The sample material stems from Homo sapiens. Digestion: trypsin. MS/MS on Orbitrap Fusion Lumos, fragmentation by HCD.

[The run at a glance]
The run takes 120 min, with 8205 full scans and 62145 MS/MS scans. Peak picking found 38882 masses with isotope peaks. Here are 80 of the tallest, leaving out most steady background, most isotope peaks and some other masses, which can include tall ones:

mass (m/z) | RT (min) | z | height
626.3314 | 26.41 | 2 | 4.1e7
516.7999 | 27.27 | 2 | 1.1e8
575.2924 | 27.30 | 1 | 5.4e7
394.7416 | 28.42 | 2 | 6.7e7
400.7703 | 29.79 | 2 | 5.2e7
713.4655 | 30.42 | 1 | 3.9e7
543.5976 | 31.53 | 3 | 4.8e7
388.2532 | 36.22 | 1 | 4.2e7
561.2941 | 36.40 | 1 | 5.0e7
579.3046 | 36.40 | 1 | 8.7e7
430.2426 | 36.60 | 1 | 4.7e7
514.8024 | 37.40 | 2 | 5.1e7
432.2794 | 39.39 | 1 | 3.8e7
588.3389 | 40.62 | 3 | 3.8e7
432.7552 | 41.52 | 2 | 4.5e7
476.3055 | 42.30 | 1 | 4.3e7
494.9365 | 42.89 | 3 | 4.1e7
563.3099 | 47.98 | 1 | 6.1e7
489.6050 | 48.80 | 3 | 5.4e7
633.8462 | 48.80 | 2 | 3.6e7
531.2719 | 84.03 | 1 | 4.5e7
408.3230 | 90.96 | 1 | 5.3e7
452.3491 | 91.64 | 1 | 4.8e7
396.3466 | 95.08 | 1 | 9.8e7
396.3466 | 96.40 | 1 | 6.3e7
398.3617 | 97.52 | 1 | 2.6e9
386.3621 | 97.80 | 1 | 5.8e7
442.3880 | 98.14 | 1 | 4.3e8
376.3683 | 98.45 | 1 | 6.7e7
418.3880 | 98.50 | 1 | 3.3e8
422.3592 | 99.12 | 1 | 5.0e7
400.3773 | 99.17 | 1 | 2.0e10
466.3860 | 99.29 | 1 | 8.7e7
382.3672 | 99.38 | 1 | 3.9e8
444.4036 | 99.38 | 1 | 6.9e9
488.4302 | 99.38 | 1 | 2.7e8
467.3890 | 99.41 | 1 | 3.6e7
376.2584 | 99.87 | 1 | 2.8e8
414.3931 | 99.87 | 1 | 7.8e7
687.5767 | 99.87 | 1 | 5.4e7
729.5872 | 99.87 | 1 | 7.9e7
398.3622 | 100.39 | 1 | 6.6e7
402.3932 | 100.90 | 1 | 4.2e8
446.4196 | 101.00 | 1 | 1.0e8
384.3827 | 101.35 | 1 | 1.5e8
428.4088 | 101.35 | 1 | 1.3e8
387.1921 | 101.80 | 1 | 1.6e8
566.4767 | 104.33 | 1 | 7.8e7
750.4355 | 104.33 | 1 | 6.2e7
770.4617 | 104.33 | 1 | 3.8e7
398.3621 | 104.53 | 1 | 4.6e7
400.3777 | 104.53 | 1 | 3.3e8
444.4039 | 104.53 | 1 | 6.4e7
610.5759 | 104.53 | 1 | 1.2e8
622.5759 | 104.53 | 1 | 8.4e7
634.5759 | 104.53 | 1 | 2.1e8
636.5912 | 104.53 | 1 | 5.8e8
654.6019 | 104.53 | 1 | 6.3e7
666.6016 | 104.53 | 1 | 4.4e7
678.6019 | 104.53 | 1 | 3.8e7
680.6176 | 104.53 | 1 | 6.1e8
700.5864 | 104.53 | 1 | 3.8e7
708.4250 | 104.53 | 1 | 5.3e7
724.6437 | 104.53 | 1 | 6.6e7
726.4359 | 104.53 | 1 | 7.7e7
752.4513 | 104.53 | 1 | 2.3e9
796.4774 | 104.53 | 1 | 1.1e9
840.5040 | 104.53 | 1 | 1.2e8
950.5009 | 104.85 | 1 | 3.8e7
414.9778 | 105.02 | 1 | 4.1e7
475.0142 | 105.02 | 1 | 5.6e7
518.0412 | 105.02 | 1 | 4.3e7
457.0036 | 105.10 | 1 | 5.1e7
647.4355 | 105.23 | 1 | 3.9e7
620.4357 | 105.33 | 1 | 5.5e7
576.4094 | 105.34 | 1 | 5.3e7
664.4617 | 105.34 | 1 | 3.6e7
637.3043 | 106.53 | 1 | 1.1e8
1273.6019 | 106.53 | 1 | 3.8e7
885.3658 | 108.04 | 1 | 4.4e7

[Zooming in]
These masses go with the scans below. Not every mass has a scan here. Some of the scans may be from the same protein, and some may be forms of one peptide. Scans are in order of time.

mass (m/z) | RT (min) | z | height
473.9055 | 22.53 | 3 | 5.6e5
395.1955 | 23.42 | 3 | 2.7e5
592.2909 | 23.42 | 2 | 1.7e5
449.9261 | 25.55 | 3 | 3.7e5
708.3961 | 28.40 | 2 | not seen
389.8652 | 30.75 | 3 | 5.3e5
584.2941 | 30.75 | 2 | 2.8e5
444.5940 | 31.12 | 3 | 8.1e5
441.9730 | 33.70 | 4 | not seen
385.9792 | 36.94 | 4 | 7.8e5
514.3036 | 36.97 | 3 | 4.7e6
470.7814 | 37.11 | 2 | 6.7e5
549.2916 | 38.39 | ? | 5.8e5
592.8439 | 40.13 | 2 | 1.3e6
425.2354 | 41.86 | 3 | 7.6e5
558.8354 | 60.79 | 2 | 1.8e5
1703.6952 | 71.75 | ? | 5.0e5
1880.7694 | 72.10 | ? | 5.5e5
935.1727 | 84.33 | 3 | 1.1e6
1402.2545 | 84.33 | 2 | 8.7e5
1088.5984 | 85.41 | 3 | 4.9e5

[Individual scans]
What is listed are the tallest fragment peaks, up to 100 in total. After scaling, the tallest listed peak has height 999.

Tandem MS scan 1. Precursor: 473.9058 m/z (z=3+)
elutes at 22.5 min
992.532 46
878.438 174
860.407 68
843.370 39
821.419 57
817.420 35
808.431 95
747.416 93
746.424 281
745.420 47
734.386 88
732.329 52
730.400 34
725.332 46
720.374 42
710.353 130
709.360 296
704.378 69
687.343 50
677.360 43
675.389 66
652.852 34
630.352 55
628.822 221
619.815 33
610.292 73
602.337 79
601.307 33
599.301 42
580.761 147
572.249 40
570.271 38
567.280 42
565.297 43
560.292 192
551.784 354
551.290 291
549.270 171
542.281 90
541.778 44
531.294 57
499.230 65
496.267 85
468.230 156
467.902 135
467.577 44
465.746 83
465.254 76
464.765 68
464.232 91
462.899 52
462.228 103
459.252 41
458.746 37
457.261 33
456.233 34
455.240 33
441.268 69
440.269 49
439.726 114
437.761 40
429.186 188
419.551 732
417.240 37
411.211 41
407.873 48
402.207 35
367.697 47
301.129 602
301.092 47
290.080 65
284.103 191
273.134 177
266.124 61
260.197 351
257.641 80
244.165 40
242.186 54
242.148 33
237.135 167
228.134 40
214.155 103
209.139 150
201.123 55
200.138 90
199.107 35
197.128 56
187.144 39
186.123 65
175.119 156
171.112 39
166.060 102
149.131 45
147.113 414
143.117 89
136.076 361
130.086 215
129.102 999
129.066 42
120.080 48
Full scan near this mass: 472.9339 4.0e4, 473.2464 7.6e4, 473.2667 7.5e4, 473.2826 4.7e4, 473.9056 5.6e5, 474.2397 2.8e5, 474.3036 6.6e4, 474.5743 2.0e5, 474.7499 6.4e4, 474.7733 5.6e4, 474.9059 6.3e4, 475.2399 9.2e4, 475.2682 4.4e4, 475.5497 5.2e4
Plausible peptides:
  YHQIGSGKC[Carbamidomethyl]EIK - 99%
From: Heterogeneous nuclear ribonucleoprotein D-like (HNRNPDL, O14979)
Ion assignments: 147.113: y1 +K, 260.197: y2 +I, 549.270: y4 +C[Carbamidomethyl]E, 677.360: y5 +K, 734.386: y6 +G, 367.697: y6++, 821.419: y7 +S, 411.211: y7++, 878.438: y8 +G, 439.726: y8++, 496.267: y9++ +I, 560.292: y10++ +Q, 628.822: y11++ +H, 419.551: y11+++, 301.129: b2 +YH, 429.186: b3 +Q, 599.301: b5 +IG, 580.761: b10++, 129.102: y1-H2O, 130.086: y1-NH3, 242.186: y2-H2O, 402.207: y7-H2O++, 551.290: y10-H2O++, 551.784: y10-NH3++, 619.815: y11-H2O++, 725.332: b7-H2O, 572.249: b10-NH3++, 273.134: a2, 467.902: precursor-H2O+++, 468.230: precursor-NH3+++, 710.353: precursor++, 143.117: int(IG-CO), 171.112: int(IG), 186.123: int(GK), 214.155: int(QI-CO), 242.148: int(QI), 266.124: int(HQ), 290.080: int(C[Carbamidomethyl]E), 136.076: immonium Y

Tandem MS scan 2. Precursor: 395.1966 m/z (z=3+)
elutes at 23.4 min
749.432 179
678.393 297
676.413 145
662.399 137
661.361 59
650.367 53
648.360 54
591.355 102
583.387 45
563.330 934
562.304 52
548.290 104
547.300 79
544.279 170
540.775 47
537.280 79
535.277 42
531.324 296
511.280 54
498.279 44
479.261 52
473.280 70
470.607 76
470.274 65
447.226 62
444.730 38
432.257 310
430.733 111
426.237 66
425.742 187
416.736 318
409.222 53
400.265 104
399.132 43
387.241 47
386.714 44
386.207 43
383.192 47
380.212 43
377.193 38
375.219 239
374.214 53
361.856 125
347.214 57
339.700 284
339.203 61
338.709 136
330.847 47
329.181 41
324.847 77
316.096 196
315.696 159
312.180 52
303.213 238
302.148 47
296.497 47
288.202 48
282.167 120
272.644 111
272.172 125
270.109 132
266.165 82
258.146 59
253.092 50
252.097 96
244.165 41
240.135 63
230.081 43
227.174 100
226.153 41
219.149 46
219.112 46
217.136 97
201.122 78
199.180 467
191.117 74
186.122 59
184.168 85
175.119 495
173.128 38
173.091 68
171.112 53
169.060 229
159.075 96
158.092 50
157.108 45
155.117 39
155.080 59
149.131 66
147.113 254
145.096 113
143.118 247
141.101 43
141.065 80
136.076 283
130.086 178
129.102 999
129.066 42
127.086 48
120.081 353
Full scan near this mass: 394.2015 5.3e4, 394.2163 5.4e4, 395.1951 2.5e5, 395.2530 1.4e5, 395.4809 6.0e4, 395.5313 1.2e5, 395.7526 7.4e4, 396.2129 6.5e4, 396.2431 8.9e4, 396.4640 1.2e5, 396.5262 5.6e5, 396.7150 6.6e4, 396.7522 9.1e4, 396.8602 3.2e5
Plausible peptides:
  EGM[Oxidation]TAFVEKR - 99%
From: Enoyl-CoA hydratase, mitochondrial (ECHS1, P30084)
Ion assignments: 175.119: y1 +R, 303.213: y2 +K, 432.257: y3 +E, 531.324: y4 +V, 266.165: y4++, 678.393: y5 +F, 339.700: y5++, 749.432: y6 +A, 375.219: y6++, 425.742: y7++ +T, 157.108: y1-H2O, 158.092: y1-NH3, 661.361: y5-NH3, 416.736: y7-H2O++, 169.060: b2-H2O, 270.109: b3-CH4SO, 316.096: b3-H2O, 159.075: a2, 447.226: int(AFVE), 120.081: immonium F

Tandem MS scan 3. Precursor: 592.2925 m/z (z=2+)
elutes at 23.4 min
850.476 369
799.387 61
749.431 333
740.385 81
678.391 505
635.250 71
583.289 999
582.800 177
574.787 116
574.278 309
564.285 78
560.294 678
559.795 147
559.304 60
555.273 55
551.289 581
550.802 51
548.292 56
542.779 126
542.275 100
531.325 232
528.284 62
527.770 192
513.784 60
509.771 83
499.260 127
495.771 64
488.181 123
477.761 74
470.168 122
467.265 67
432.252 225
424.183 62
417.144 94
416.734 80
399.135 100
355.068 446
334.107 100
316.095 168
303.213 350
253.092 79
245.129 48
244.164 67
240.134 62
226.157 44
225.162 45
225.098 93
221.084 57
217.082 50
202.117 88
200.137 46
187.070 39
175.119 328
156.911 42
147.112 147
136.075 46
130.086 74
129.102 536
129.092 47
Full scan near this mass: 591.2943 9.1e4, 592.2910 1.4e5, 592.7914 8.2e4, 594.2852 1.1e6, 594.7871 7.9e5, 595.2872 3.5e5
The same neutral mass as scan 2, at another charge and at about the same time. The peaks in common include scan 2's y1, y2, y3, y4, y5 and y6.
Plausible peptides:
  EGM[Oxidation]TAFVEKR - 99%
From: Enoyl-CoA hydratase, mitochondrial (ECHS1, P30084)
Ion assignments: 175.119: y1 +R, 303.213: y2 +K, 432.252: y3 +E, 531.325: y4 +V, 678.391: y5 +F, 749.431: y6 +A, 850.476: y7 +T, 499.260: y8++ +M[Oxidation], 527.770: y9++ +G, 187.070: b2 +EG, 334.107: b3 +M[Oxidation], 416.734: y7-H2O++, 495.771: y9-CH4SO++, 316.095: b3-H2O, 417.144: b4-H2O, 488.181: b5-H2O, 635.250: b6-H2O, 560.294: precursor-CH4SO++, 583.289: precursor-H2O++

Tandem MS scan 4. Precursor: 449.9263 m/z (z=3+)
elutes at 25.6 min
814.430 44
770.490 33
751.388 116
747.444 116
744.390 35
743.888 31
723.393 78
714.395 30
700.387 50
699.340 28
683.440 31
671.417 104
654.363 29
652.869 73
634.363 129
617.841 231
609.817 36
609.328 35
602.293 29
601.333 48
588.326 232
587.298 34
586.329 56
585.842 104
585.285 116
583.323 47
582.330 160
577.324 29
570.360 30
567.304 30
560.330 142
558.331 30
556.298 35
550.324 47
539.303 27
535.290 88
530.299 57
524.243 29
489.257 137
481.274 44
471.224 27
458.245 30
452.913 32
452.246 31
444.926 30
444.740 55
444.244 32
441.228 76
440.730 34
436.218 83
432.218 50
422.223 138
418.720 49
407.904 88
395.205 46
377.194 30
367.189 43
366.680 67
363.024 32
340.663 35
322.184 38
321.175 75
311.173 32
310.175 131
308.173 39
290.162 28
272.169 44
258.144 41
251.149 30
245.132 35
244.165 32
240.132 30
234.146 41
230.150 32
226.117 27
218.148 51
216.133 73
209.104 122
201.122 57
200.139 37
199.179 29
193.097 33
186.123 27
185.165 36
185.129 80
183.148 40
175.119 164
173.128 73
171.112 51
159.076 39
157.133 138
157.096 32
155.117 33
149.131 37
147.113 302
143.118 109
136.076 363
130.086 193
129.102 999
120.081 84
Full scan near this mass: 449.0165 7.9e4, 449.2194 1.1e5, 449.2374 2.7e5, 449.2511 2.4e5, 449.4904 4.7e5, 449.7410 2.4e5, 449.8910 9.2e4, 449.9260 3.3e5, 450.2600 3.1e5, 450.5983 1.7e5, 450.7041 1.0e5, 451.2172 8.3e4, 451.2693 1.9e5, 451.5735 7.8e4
Plausible peptides:
  IASNSKIVVAM[Oxidation]AK - 99%
From: Enoyl-CoA hydratase, mitochondrial (ECHS1, P30084)
Ion assignments: 147.113: y1 +K, 218.148: y2 +A, 436.218: y4 +AM[Oxidation], 535.290: y5 +V, 634.363: y6 +V, 747.444: y7 +I, 582.330: y11++, 617.841: y12++ +A, 185.129: b2 +IA, 601.333: b6, 129.102: y1-H2O, 130.086: y1-NH3, 200.139: y2-H2O, 201.122: y2-NH3, 570.360: y6-CH4SO, 683.440: y7-CH4SO, 530.299: y10-NH3++, 550.324: y11-CH4SO++, 585.842: y12-CH4SO++, 609.328: y12-NH3++, 583.323: b6-H2O, 157.133: a2, 244.165: a3, 444.244: precursor-NH3+++
Likely also present: HAVSEGTKAVTKYTSSK (4+), giving 209.104: b2, 234.146: y2, 308.173: b3, 321.175: y3, 395.205: b4, 422.223: y4, 524.243: b5, 585.285: y5, 814.430: y7

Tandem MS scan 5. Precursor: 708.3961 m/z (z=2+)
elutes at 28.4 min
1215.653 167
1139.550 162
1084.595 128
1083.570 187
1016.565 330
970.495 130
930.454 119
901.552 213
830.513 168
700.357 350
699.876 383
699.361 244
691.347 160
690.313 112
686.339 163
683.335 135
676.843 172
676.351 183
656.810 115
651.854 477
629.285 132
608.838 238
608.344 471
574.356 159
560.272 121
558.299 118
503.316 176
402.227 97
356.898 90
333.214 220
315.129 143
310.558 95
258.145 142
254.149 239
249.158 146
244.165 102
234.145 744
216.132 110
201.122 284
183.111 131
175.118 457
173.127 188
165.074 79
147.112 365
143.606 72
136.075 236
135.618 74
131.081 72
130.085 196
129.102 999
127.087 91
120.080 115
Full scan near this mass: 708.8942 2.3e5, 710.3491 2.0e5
Plausible peptides:
  ISAQDAKQAGLVSK - 99%
From: Enoyl-CoA hydratase, mitochondrial (ECHS1, P30084)
Ion assignments: 147.112: y1 +K, 234.145: y2 +S, 333.214: y3 +V, 503.316: y5 +GL, 574.356: y6 +A, 830.513: y8 +KQ, 901.552: y9 +A, 1016.565: y10 +D, 1215.653: y12 +AQ, 608.344: y12++, 651.854: y13++ +S, 201.122: b2 +IS, 970.495: b10, 1083.570: b11 +L, 129.102: y1-H2O, 130.085: y1-NH3, 216.132: y2-H2O, 183.111: b2-H2O, 254.149: b3-H2O, 173.127: a2, 244.165: a3, 699.876: precursor-NH3++, 315.129: int(AQD)

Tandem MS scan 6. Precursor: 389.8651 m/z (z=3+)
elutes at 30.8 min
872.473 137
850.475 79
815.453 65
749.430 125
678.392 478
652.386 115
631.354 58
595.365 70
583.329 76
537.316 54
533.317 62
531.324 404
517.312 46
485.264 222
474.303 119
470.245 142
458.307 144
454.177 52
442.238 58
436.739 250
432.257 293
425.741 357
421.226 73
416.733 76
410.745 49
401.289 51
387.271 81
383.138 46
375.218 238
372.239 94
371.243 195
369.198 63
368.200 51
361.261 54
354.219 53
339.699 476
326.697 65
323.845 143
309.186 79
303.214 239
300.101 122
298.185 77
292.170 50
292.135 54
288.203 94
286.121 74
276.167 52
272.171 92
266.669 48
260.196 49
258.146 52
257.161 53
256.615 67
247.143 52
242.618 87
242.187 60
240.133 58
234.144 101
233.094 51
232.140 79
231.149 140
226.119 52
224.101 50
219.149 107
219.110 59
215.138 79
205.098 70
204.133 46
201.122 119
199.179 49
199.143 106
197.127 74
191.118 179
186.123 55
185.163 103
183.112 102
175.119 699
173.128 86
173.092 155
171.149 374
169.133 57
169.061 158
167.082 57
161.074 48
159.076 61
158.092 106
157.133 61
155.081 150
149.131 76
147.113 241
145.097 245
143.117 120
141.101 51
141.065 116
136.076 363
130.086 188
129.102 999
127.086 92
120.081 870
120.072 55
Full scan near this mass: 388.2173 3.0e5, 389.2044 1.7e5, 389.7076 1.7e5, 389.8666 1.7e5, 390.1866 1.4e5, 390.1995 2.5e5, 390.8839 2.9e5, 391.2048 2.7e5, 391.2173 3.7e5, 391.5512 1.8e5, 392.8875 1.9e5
Compared with scan 2, the neutral mass is about 15.99 Da lighter. The peaks in common include that scan's y2, y3, y4, y5, y5++, y6, y6++ and y7++.
Plausible peptides:
  EGMTAFVEKR - 99%
From: Enoyl-CoA hydratase, mitochondrial (ECHS1, P30084)
Ion assignments: 175.119: y1 +R, 303.214: y2 +K, 432.257: y3 +E, 531.324: y4 +V, 678.392: y5 +F, 339.699: y5++, 749.430: y6 +A, 375.218: y6++, 850.475: y7 +T, 425.741: y7++, 158.092: y1-NH3, 257.161: y4-H2O++, 416.733: y7-H2O++, 169.061: b2-H2O, 300.101: b3-H2O, 159.076: a2, 120.081: immonium F

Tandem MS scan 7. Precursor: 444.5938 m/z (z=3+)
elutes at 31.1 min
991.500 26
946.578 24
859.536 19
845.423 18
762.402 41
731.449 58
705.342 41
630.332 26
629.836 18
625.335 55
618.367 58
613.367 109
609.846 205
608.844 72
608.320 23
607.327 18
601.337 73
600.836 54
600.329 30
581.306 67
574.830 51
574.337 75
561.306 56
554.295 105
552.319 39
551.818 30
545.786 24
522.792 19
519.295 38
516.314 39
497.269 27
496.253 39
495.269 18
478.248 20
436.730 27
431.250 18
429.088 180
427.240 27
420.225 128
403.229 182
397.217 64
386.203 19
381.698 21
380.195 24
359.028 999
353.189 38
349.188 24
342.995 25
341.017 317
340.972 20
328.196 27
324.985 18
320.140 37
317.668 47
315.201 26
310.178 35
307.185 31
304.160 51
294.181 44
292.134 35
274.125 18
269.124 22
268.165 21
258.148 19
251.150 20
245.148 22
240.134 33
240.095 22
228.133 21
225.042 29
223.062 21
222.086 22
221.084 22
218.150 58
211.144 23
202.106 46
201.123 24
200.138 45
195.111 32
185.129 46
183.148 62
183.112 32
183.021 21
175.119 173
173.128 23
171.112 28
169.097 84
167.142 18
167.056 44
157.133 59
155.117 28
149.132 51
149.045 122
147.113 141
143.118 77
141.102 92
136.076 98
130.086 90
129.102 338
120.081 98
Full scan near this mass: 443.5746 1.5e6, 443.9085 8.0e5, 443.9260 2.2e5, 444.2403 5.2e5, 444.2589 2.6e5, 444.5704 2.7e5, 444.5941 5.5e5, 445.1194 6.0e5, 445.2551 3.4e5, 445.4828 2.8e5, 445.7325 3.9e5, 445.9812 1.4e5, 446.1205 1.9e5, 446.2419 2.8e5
Against scan 4, this peptide measures about 16.00 Da lighter. The peaks in common include scan 4's b2, b6, y1 and y2. Moved by the same mass, divided by the ion's charge: that scan's y4 to 420.225, y5 to 519.295, y6 to 618.367, y7 to 731.449, y11++ to 574.337.
Plausible peptides:
  IASNSKIVVAMAK - 99%
From: Enoyl-CoA hydratase, mitochondrial (ECHS1, P30084)
Ion assignments: 147.113: y1 +K, 218.150: y2 +A, 349.188: y3 +M, 420.225: y4 +A, 519.295: y5 +V, 618.367: y6 +V, 731.449: y7 +I, 859.536: y8 +K, 946.578: y9 +S, 574.337: y11++ +SN, 609.846: y12++ +A, 185.129: b2 +IA, 386.203: b4 +SN, 601.337: b6 +SK, 129.102: y1-H2O, 130.086: y1-NH3, 200.138: y2-H2O, 201.123: y2-NH3, 202.106: y4-NH3++, 600.836: y12-H2O++, 157.133: a2

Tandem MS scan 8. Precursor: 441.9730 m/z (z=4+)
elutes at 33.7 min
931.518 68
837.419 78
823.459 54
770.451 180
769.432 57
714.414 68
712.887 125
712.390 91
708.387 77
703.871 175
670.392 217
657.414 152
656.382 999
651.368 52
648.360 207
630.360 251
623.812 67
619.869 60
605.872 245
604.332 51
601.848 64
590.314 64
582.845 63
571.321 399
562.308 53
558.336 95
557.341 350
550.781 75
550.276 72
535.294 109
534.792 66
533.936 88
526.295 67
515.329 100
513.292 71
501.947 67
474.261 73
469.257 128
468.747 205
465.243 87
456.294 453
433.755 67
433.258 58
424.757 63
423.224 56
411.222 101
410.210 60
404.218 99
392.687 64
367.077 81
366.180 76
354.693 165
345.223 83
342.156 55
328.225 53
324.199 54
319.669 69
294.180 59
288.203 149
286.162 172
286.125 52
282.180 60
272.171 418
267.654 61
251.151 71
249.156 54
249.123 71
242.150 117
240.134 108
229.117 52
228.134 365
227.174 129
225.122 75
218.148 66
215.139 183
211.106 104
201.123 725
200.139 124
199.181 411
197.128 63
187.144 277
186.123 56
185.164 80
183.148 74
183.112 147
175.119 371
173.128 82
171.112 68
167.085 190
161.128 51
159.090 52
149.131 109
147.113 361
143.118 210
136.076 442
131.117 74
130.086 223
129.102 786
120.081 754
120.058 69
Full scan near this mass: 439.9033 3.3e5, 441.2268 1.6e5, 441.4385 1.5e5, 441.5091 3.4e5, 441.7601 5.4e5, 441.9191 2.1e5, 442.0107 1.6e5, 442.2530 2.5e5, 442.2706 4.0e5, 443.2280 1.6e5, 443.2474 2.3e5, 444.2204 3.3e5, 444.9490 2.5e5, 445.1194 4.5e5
Plausible peptides:
  FEKNFYVEHPEVAR - 99%
From: Probable ATP-dependent RNA helicase DDX17 (DDX17, Q92841)
Ion assignments: 175.119: y1 +R, 345.223: y3 +VA, 474.261: y4 +E, 571.321: y5 +P, 286.162: y5++, 708.387: y6 +H, 354.693: y6++, 837.419: y7 +E, 468.747: y8++ +V, 550.276: y9++ +Y, 623.812: y10++ +F, 410.210: y7-H2O++, 249.123: a2, 120.081: immonium F, 136.076: immonium Y, 550.781: y9++ isotope

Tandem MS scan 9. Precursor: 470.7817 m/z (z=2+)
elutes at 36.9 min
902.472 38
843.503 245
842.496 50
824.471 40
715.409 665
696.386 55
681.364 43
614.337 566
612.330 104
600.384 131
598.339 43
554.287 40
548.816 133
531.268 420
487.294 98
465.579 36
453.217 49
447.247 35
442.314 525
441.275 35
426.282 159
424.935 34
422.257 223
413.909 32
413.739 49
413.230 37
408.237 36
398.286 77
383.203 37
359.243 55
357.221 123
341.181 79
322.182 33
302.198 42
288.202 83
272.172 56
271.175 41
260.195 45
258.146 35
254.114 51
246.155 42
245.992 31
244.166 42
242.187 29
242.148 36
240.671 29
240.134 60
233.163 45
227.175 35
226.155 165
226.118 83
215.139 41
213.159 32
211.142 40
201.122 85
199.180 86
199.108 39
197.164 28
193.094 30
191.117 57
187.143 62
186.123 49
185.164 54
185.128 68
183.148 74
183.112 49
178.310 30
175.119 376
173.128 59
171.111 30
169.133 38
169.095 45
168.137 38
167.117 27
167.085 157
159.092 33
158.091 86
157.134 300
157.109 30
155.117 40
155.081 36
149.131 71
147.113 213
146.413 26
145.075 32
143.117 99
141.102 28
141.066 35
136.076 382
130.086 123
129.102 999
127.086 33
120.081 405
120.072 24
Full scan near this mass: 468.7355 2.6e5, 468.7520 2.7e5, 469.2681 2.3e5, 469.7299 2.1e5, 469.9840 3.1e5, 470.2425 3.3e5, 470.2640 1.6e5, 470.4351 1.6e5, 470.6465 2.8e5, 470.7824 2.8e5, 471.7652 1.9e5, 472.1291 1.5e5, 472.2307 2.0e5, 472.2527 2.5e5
Plausible peptides:
  PKDIQLAR - 99%
From: Histone H3.2 (H3C15, Q71DI3) (or a close relative)
Ion assignments: 175.119: y1 +R, 246.155: y2 +A, 359.243: y3 +L, 487.294: y4 +Q, 600.384: y5 +I, 715.409: y6 +D, 843.503: y7 +K, 422.257: y7++, 226.155: b2 +PK, 341.181: b3 +D, 157.109: y1-H2O, 158.091: y1-NH3, 413.739: y7-NH3++

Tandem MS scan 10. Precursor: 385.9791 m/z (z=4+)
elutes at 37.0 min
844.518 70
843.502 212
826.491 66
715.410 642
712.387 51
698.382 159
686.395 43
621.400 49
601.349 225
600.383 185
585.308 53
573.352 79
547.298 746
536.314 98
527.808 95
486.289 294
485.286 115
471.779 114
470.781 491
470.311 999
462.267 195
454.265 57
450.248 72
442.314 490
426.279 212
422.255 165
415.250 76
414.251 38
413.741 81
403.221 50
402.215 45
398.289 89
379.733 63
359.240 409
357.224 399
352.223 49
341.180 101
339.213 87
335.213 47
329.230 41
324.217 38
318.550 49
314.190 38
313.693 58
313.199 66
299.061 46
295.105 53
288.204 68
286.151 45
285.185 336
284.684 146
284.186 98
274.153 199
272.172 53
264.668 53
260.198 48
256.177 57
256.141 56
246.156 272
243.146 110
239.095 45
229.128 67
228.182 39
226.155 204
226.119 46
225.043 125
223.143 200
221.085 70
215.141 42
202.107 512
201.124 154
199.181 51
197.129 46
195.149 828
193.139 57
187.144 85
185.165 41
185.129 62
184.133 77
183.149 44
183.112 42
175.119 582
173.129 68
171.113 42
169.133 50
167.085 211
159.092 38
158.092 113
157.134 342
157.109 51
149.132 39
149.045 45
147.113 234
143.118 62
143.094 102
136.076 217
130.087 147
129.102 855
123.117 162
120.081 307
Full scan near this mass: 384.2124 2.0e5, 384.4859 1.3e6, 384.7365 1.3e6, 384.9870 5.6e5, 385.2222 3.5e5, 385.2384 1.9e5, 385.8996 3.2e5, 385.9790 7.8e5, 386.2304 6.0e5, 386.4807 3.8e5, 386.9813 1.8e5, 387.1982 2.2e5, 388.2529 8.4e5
Relative to scan 9, this peptide measures about 600.34 Da heavier. Shared peaks include scan 9's y1, y2, y3, y5, y6, y7 and y7++. Shifted by that mass: that scan's b2 to 826.491 (b7 here).
Plausible peptides:
  RVTIMPKDIQLAR - 99%
From: Histone H3.2 (H3C15, Q71DI3) (or a close relative)
Ion assignments: 175.119: y1 +R, 246.156: y2 +A, 359.240: y3 +L, 600.383: y5 +IQ, 715.410: y6 +D, 843.502: y7 +K, 422.255: y7++, 470.781: y8++ +P, 314.190: y8+++, 462.267: y12+++, 256.177: b2 +RV, 357.224: b3 +T, 470.311: b4 +I, 601.349: b5 +M, 826.491: b7 +PK, 527.808: b9++ +DI, 157.109: y1-H2O, 158.092: y1-NH3, 229.128: y2-NH3, 698.382: y6-NH3, 413.741: y7-NH3++, 120.081: b2-NH3++, 339.213: b3-H2O, 228.182: a2, 329.230: a3, 442.314: a4, 573.352: a5, 341.180: int(PKD), 454.265: int(PKDI)

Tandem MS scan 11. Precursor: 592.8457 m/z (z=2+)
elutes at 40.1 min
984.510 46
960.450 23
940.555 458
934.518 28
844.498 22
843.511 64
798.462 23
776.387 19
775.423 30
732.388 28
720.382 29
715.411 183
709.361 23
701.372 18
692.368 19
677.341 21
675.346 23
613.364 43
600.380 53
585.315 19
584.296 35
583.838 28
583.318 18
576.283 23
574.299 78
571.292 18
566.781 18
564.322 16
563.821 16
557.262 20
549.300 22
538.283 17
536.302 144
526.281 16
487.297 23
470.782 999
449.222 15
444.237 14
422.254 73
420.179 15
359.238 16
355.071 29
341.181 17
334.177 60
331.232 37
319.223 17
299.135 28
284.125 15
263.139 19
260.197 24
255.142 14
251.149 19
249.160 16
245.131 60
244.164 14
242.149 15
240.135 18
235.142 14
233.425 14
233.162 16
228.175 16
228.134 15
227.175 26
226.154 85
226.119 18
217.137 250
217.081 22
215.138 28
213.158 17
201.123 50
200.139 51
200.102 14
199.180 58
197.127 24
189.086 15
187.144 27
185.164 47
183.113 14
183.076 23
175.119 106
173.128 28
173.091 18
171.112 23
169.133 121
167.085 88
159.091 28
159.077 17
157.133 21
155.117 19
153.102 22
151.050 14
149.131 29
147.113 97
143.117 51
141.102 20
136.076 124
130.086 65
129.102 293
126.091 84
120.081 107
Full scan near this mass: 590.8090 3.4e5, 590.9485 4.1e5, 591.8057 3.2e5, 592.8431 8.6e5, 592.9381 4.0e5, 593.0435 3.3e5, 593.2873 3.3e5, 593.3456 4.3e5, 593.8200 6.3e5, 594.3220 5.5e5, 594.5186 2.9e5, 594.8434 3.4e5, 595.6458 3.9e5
Compared with scan 9, the neutral mass is about 244.13 Da heavier. Shared peaks include that scan's y1, y3, y4, y5, y6, y7 and y7++. Moved by the same mass: scan 9's b3 to 585.315 (b5 here).
Plausible peptides:
  IMPKDIQLAR - 99%
From: Histone H3.2 (H3C15, Q71DI3) (or a close relative)
Ion assignments: 175.119: y1 +R, 359.238: y3 +LA, 487.297: y4 +Q, 600.380: y5 +I, 715.411: y6 +D, 843.511: y7 +K, 422.254: y7++, 940.555: y8 +P, 470.782: y8++, 536.302: y9++ +M, 245.131: b2 +IM, 585.315: b5 +PKD, 341.181: b6-NH3++, 217.137: a2, 583.838: precursor-H2O++, 226.154: int(PK), 242.149: int(IQ)

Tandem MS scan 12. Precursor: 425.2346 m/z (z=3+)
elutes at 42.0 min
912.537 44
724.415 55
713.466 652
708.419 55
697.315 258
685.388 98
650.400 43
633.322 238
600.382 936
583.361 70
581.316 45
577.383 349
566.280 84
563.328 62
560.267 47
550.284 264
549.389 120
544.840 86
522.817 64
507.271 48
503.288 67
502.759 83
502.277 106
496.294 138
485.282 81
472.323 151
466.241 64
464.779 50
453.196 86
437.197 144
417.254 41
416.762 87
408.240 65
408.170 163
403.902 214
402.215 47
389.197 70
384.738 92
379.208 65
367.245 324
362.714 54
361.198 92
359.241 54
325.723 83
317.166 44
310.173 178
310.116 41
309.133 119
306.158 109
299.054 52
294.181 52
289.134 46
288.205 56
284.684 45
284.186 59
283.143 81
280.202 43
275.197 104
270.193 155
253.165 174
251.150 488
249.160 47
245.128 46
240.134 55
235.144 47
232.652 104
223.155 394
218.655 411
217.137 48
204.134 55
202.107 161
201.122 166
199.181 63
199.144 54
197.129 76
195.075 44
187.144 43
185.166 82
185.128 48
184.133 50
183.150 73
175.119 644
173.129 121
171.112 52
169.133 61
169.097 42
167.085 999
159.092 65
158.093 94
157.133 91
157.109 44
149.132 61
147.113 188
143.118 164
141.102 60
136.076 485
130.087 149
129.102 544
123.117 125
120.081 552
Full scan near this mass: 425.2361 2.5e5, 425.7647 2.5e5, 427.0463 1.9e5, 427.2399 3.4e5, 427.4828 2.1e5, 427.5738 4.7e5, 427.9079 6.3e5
Plausible peptides:
  LRPPIM[Oxidation]IMMR - 98%
From: Lanosterol 14-alpha demethylase (CYP51A1, Q16850)
Ion assignments: 175.119: y1 +R, 306.158: y2 +M, 437.197: y3 +M, 550.284: y4 +I, 697.315: y5 +M[Oxidation], 502.759: y8++ +PPI, 270.193: b2 +LR, 367.245: b3 +P, 232.652: b4++ +P, 577.383: b5 +I, 724.415: b6 +M[Oxidation], 362.714: b6++, 157.109: y1-H2O, 158.093: y1-NH3, 289.134: y2-NH3, 633.322: y5-CH4SO, 253.165: b2-NH3, 549.389: a5, 403.902: precursor-CH4SO+++

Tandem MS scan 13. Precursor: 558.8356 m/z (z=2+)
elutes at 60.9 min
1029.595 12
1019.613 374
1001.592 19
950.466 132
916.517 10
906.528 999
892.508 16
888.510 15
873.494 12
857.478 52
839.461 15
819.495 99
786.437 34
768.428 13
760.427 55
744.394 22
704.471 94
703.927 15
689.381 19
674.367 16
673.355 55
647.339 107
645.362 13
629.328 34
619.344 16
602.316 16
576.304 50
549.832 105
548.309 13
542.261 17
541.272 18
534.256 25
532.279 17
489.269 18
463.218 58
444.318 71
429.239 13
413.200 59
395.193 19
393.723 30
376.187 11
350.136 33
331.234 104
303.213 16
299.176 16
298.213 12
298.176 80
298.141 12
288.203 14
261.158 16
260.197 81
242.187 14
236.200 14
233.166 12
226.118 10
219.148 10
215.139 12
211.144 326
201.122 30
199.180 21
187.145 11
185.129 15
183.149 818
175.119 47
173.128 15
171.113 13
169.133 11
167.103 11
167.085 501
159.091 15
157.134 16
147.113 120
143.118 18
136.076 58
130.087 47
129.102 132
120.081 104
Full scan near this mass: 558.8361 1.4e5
Plausible peptides:
  PLSDFILALK - 99%
From: Mitochondrial chaperone BCS1 (BCS1L, Q9Y276)
Ion assignments: 147.113: y1 +K, 260.197: y2 +L, 331.234: y3 +A, 444.318: y4 +L, 704.471: y6 +FI, 819.495: y7 +D, 906.528: y8 +S, 1019.613: y9 +L, 211.144: b2 +PL, 298.176: b3 +S, 413.200: b4 +D, 673.355: b6 +FI, 786.437: b7 +L, 857.478: b8 +A, 129.102: y1-H2O, 130.087: y1-NH3, 242.187: y2-H2O, 888.510: y8-H2O, 395.193: b4-H2O, 542.261: b5-H2O, 768.428: b7-H2O, 839.461: b8-H2O, 183.149: a2, 645.362: a6, 549.832: precursor-H2O++, 157.134: int(LA-CO), 173.128: int(LS-CO), 185.129: int(LA), 201.122: int(LS), 233.166: int(FI-CO), 261.158: int(FI), 298.213: int(ILA), 350.136: int(SDF), 376.187: int(DFI), 463.218: int(LSDF), 489.269: int(DFIL), 120.081: immonium F

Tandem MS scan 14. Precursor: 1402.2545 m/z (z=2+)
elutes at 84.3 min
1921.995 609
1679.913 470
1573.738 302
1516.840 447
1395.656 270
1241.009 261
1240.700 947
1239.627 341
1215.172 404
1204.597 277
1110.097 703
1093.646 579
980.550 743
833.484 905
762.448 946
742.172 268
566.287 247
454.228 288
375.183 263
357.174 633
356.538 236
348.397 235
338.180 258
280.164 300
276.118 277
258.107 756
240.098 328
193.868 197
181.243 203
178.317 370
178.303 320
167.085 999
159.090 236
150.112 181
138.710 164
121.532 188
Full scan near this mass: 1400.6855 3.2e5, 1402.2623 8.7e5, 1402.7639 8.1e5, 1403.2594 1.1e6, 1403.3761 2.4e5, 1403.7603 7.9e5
Plausible peptides:
  SSTVPIPTVNQYLYFLFAPTLIYR - 99%
From: Sterol O-acyltransferase 1 (SOAT1, P35610)
Ion assignments: 338.180: y2 +YR, 762.448: y6, 833.484: y7 +A, 980.550: y8 +F, 1093.646: y9 +L, 1240.700: y10 +F, 1516.840: y12 +LY, 1679.913: y13 +Y, 1921.995: y15 +NQ, 1110.097: y18++ +PTV, 1215.172: y20++ +PI, 276.118: b3 +SST, 375.183: b4 +V, 258.107: b3-H2O, 357.174: b4-H2O, 454.228: b5-H2O

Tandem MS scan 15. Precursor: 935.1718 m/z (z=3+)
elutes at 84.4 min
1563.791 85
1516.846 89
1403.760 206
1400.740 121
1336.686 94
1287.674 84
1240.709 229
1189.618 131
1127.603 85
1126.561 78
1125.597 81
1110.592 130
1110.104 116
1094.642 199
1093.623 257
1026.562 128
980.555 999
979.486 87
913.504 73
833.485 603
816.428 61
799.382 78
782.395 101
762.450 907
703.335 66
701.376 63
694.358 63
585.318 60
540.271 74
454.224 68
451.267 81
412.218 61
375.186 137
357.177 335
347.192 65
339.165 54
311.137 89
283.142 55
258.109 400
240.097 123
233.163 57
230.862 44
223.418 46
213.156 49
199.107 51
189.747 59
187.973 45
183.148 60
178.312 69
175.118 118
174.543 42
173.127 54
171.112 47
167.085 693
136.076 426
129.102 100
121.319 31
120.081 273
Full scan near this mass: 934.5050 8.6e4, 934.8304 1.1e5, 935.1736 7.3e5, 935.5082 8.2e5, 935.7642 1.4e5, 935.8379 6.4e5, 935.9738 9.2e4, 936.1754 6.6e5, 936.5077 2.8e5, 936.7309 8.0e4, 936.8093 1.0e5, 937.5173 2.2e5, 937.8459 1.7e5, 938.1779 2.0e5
The same neutral mass as scan 14, at another charge and at about the same time. Shared peaks include scan 14's b4, y6, y7, y8, y9, y10, y12 and y18++.
Plausible peptides:
  SSTVPIPTVNQYLYFLFAPTLIYR - 90%
From: Sterol O-acyltransferase 1 (SOAT1, P35610)
Ion assignments: 175.118: y1 +R, 451.267: y3 +IY, 762.450: y6 +PTL, 833.485: y7 +A, 980.555: y8 +F, 1093.623: y9 +L, 1240.709: y10 +F, 1403.760: y11 +Y, 1516.846: y12 +L, 1110.104: y18++, 375.186: b4, 585.318: b6 +PI, 1287.674: b12, 1400.740: b13 +L, 1563.791: b14 +Y, 258.109: b3-H2O, 357.177: b4-H2O, 454.224: b5-H2O, 347.192: a4, 171.112: int(PT-CO), 199.107: int(PT), 283.142: int(YF-CO), 311.137: int(YF), 412.218: int(PTVN), 703.335: int(PTVNQY), 120.081: immonium F, 136.076: immonium Y

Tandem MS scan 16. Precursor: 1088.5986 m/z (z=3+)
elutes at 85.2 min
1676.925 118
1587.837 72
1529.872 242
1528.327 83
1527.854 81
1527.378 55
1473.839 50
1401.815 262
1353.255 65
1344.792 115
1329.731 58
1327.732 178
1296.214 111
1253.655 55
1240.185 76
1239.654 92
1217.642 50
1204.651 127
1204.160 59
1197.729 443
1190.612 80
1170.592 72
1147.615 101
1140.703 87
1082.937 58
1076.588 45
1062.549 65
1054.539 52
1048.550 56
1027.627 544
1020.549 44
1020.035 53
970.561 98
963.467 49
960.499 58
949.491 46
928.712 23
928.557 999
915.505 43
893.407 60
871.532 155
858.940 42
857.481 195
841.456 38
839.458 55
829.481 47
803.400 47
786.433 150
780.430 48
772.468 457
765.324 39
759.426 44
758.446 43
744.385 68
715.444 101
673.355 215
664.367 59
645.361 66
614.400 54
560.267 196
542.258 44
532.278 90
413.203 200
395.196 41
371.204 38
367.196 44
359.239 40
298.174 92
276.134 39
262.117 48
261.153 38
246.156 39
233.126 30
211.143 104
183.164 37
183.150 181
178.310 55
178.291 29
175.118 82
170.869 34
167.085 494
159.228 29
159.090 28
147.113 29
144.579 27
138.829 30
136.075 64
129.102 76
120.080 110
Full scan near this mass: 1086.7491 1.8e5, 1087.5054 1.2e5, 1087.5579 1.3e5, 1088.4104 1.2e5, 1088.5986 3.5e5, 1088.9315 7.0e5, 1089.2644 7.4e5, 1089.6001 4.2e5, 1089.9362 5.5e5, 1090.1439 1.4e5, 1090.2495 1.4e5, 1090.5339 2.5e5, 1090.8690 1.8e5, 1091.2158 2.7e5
Relative to scan 13, the neutral mass is about 2147.12 Da heavier. The peaks in common include scan 13's b2, b3, b4, b6, b7 and b8.
Plausible peptides:
  PLSDFILALKDNPYFGAGFGLVGVGTALALAR - 99%
From: Mitochondrial chaperone BCS1 (BCS1L, Q9Y276)
Ion assignments: 175.118: y1 +R, 246.156: y2 +A, 359.239: y3 +L, 614.400: y6 +ALA, 715.444: y7 +T, 772.468: y8 +G, 871.532: y9 +V, 928.557: y10 +G, 1027.627: y11 +V, 1140.703: y12 +L, 1197.729: y13 +G, 1344.792: y14 +F, 1401.815: y15 +G, 1529.872: y17 +GA, 1676.925: y18 +F, 1147.615: y23++, 1204.160: y24++ +L, 1239.654: y25++ +A, 1296.214: y26++ +L, 211.143: b2 +PL, 298.174: b3 +S, 413.203: b4 +D, 560.267: b5 +F, 673.355: b6 +I, 786.433: b7 +L, 857.481: b8 +A, 970.561: b9 +L, 1327.732: b12 +KDN, 664.367: b12++, 1587.837: b14 +PY, 960.499: b18++, 1062.549: b20++ +FG, 395.196: b4-H2O, 542.258: b5-H2O, 839.458: b8-H2O, 858.940: b15-H2O++, 183.150: a2, 532.278: a5, 645.361: a6, 758.446: a7, 829.481: a8, 1082.937: precursor-NH3+++, 262.117: int(GFG), 276.134: int(FGA), 120.080: immonium F, 136.075: immonium Y

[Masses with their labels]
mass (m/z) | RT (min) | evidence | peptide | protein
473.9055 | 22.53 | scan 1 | YHQIGSGKC[Carbamidomethyl]EIK | HNRNPDL
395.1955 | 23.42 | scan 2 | EGM[Oxidation]TAFVEKR | ECHS1
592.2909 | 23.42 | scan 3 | EGM[Oxidation]TAFVEKR | ECHS1
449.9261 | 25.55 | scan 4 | IASNSKIVVAM[Oxidation]AK | ECHS1
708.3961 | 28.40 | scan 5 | ISAQDAKQAGLVSK | ECHS1
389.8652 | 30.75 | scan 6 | EGMTAFVEKR | ECHS1
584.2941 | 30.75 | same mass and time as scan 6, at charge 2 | EGMTAFVEKR | ECHS1
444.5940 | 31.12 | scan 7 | IASNSKIVVAMAK | ECHS1
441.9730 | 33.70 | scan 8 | FEKNFYVEHPEVAR | DDX17
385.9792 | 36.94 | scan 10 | RVTIMPKDIQLAR | H3C15 (or a close relative)
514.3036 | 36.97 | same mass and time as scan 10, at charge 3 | RVTIMPKDIQLAR | H3C15 (or a close relative)
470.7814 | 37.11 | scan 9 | PKDIQLAR | H3C15 (or a close relative)
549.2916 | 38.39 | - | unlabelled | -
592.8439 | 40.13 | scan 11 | IMPKDIQLAR | H3C15 (or a close relative)
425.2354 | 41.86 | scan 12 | LRPPIM[Oxidation]IMMR | CYP51A1
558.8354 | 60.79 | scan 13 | PLSDFILALK | BCS1L
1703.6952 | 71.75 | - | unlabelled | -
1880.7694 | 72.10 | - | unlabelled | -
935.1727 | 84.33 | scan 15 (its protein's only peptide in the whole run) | SSTVPIPTVNQYLYFLFAPTLIYR | SOAT1 (rests on one peptide)
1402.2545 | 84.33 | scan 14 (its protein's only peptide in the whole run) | SSTVPIPTVNQYLYFLFAPTLIYR | SOAT1 (rests on one peptide)
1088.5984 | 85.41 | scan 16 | PLSDFILALKDNPYFGAGFGLVGVGTALALAR | BCS1L

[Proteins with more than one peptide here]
- Scans 2, 3, 4, 5, 6 and 7: 3 peptides of Enoyl-CoA hydratase, mitochondrial (ECHS1, P30084). These scans cover residues 198-211, 229-241 and 274-283 of its 290 residues.
- Scans 9, 10 and 11: 3 peptides of Histone H3.2 (H3C15, Q71DI3). These scans cover residues 117-129 of its 136 residues. Each could also come from a close relative.
- Scans 13 and 16: 2 peptides of Mitochondrial chaperone BCS1 (BCS1L, Q9Y276). These scans cover residues 2-33 of its 419 residues.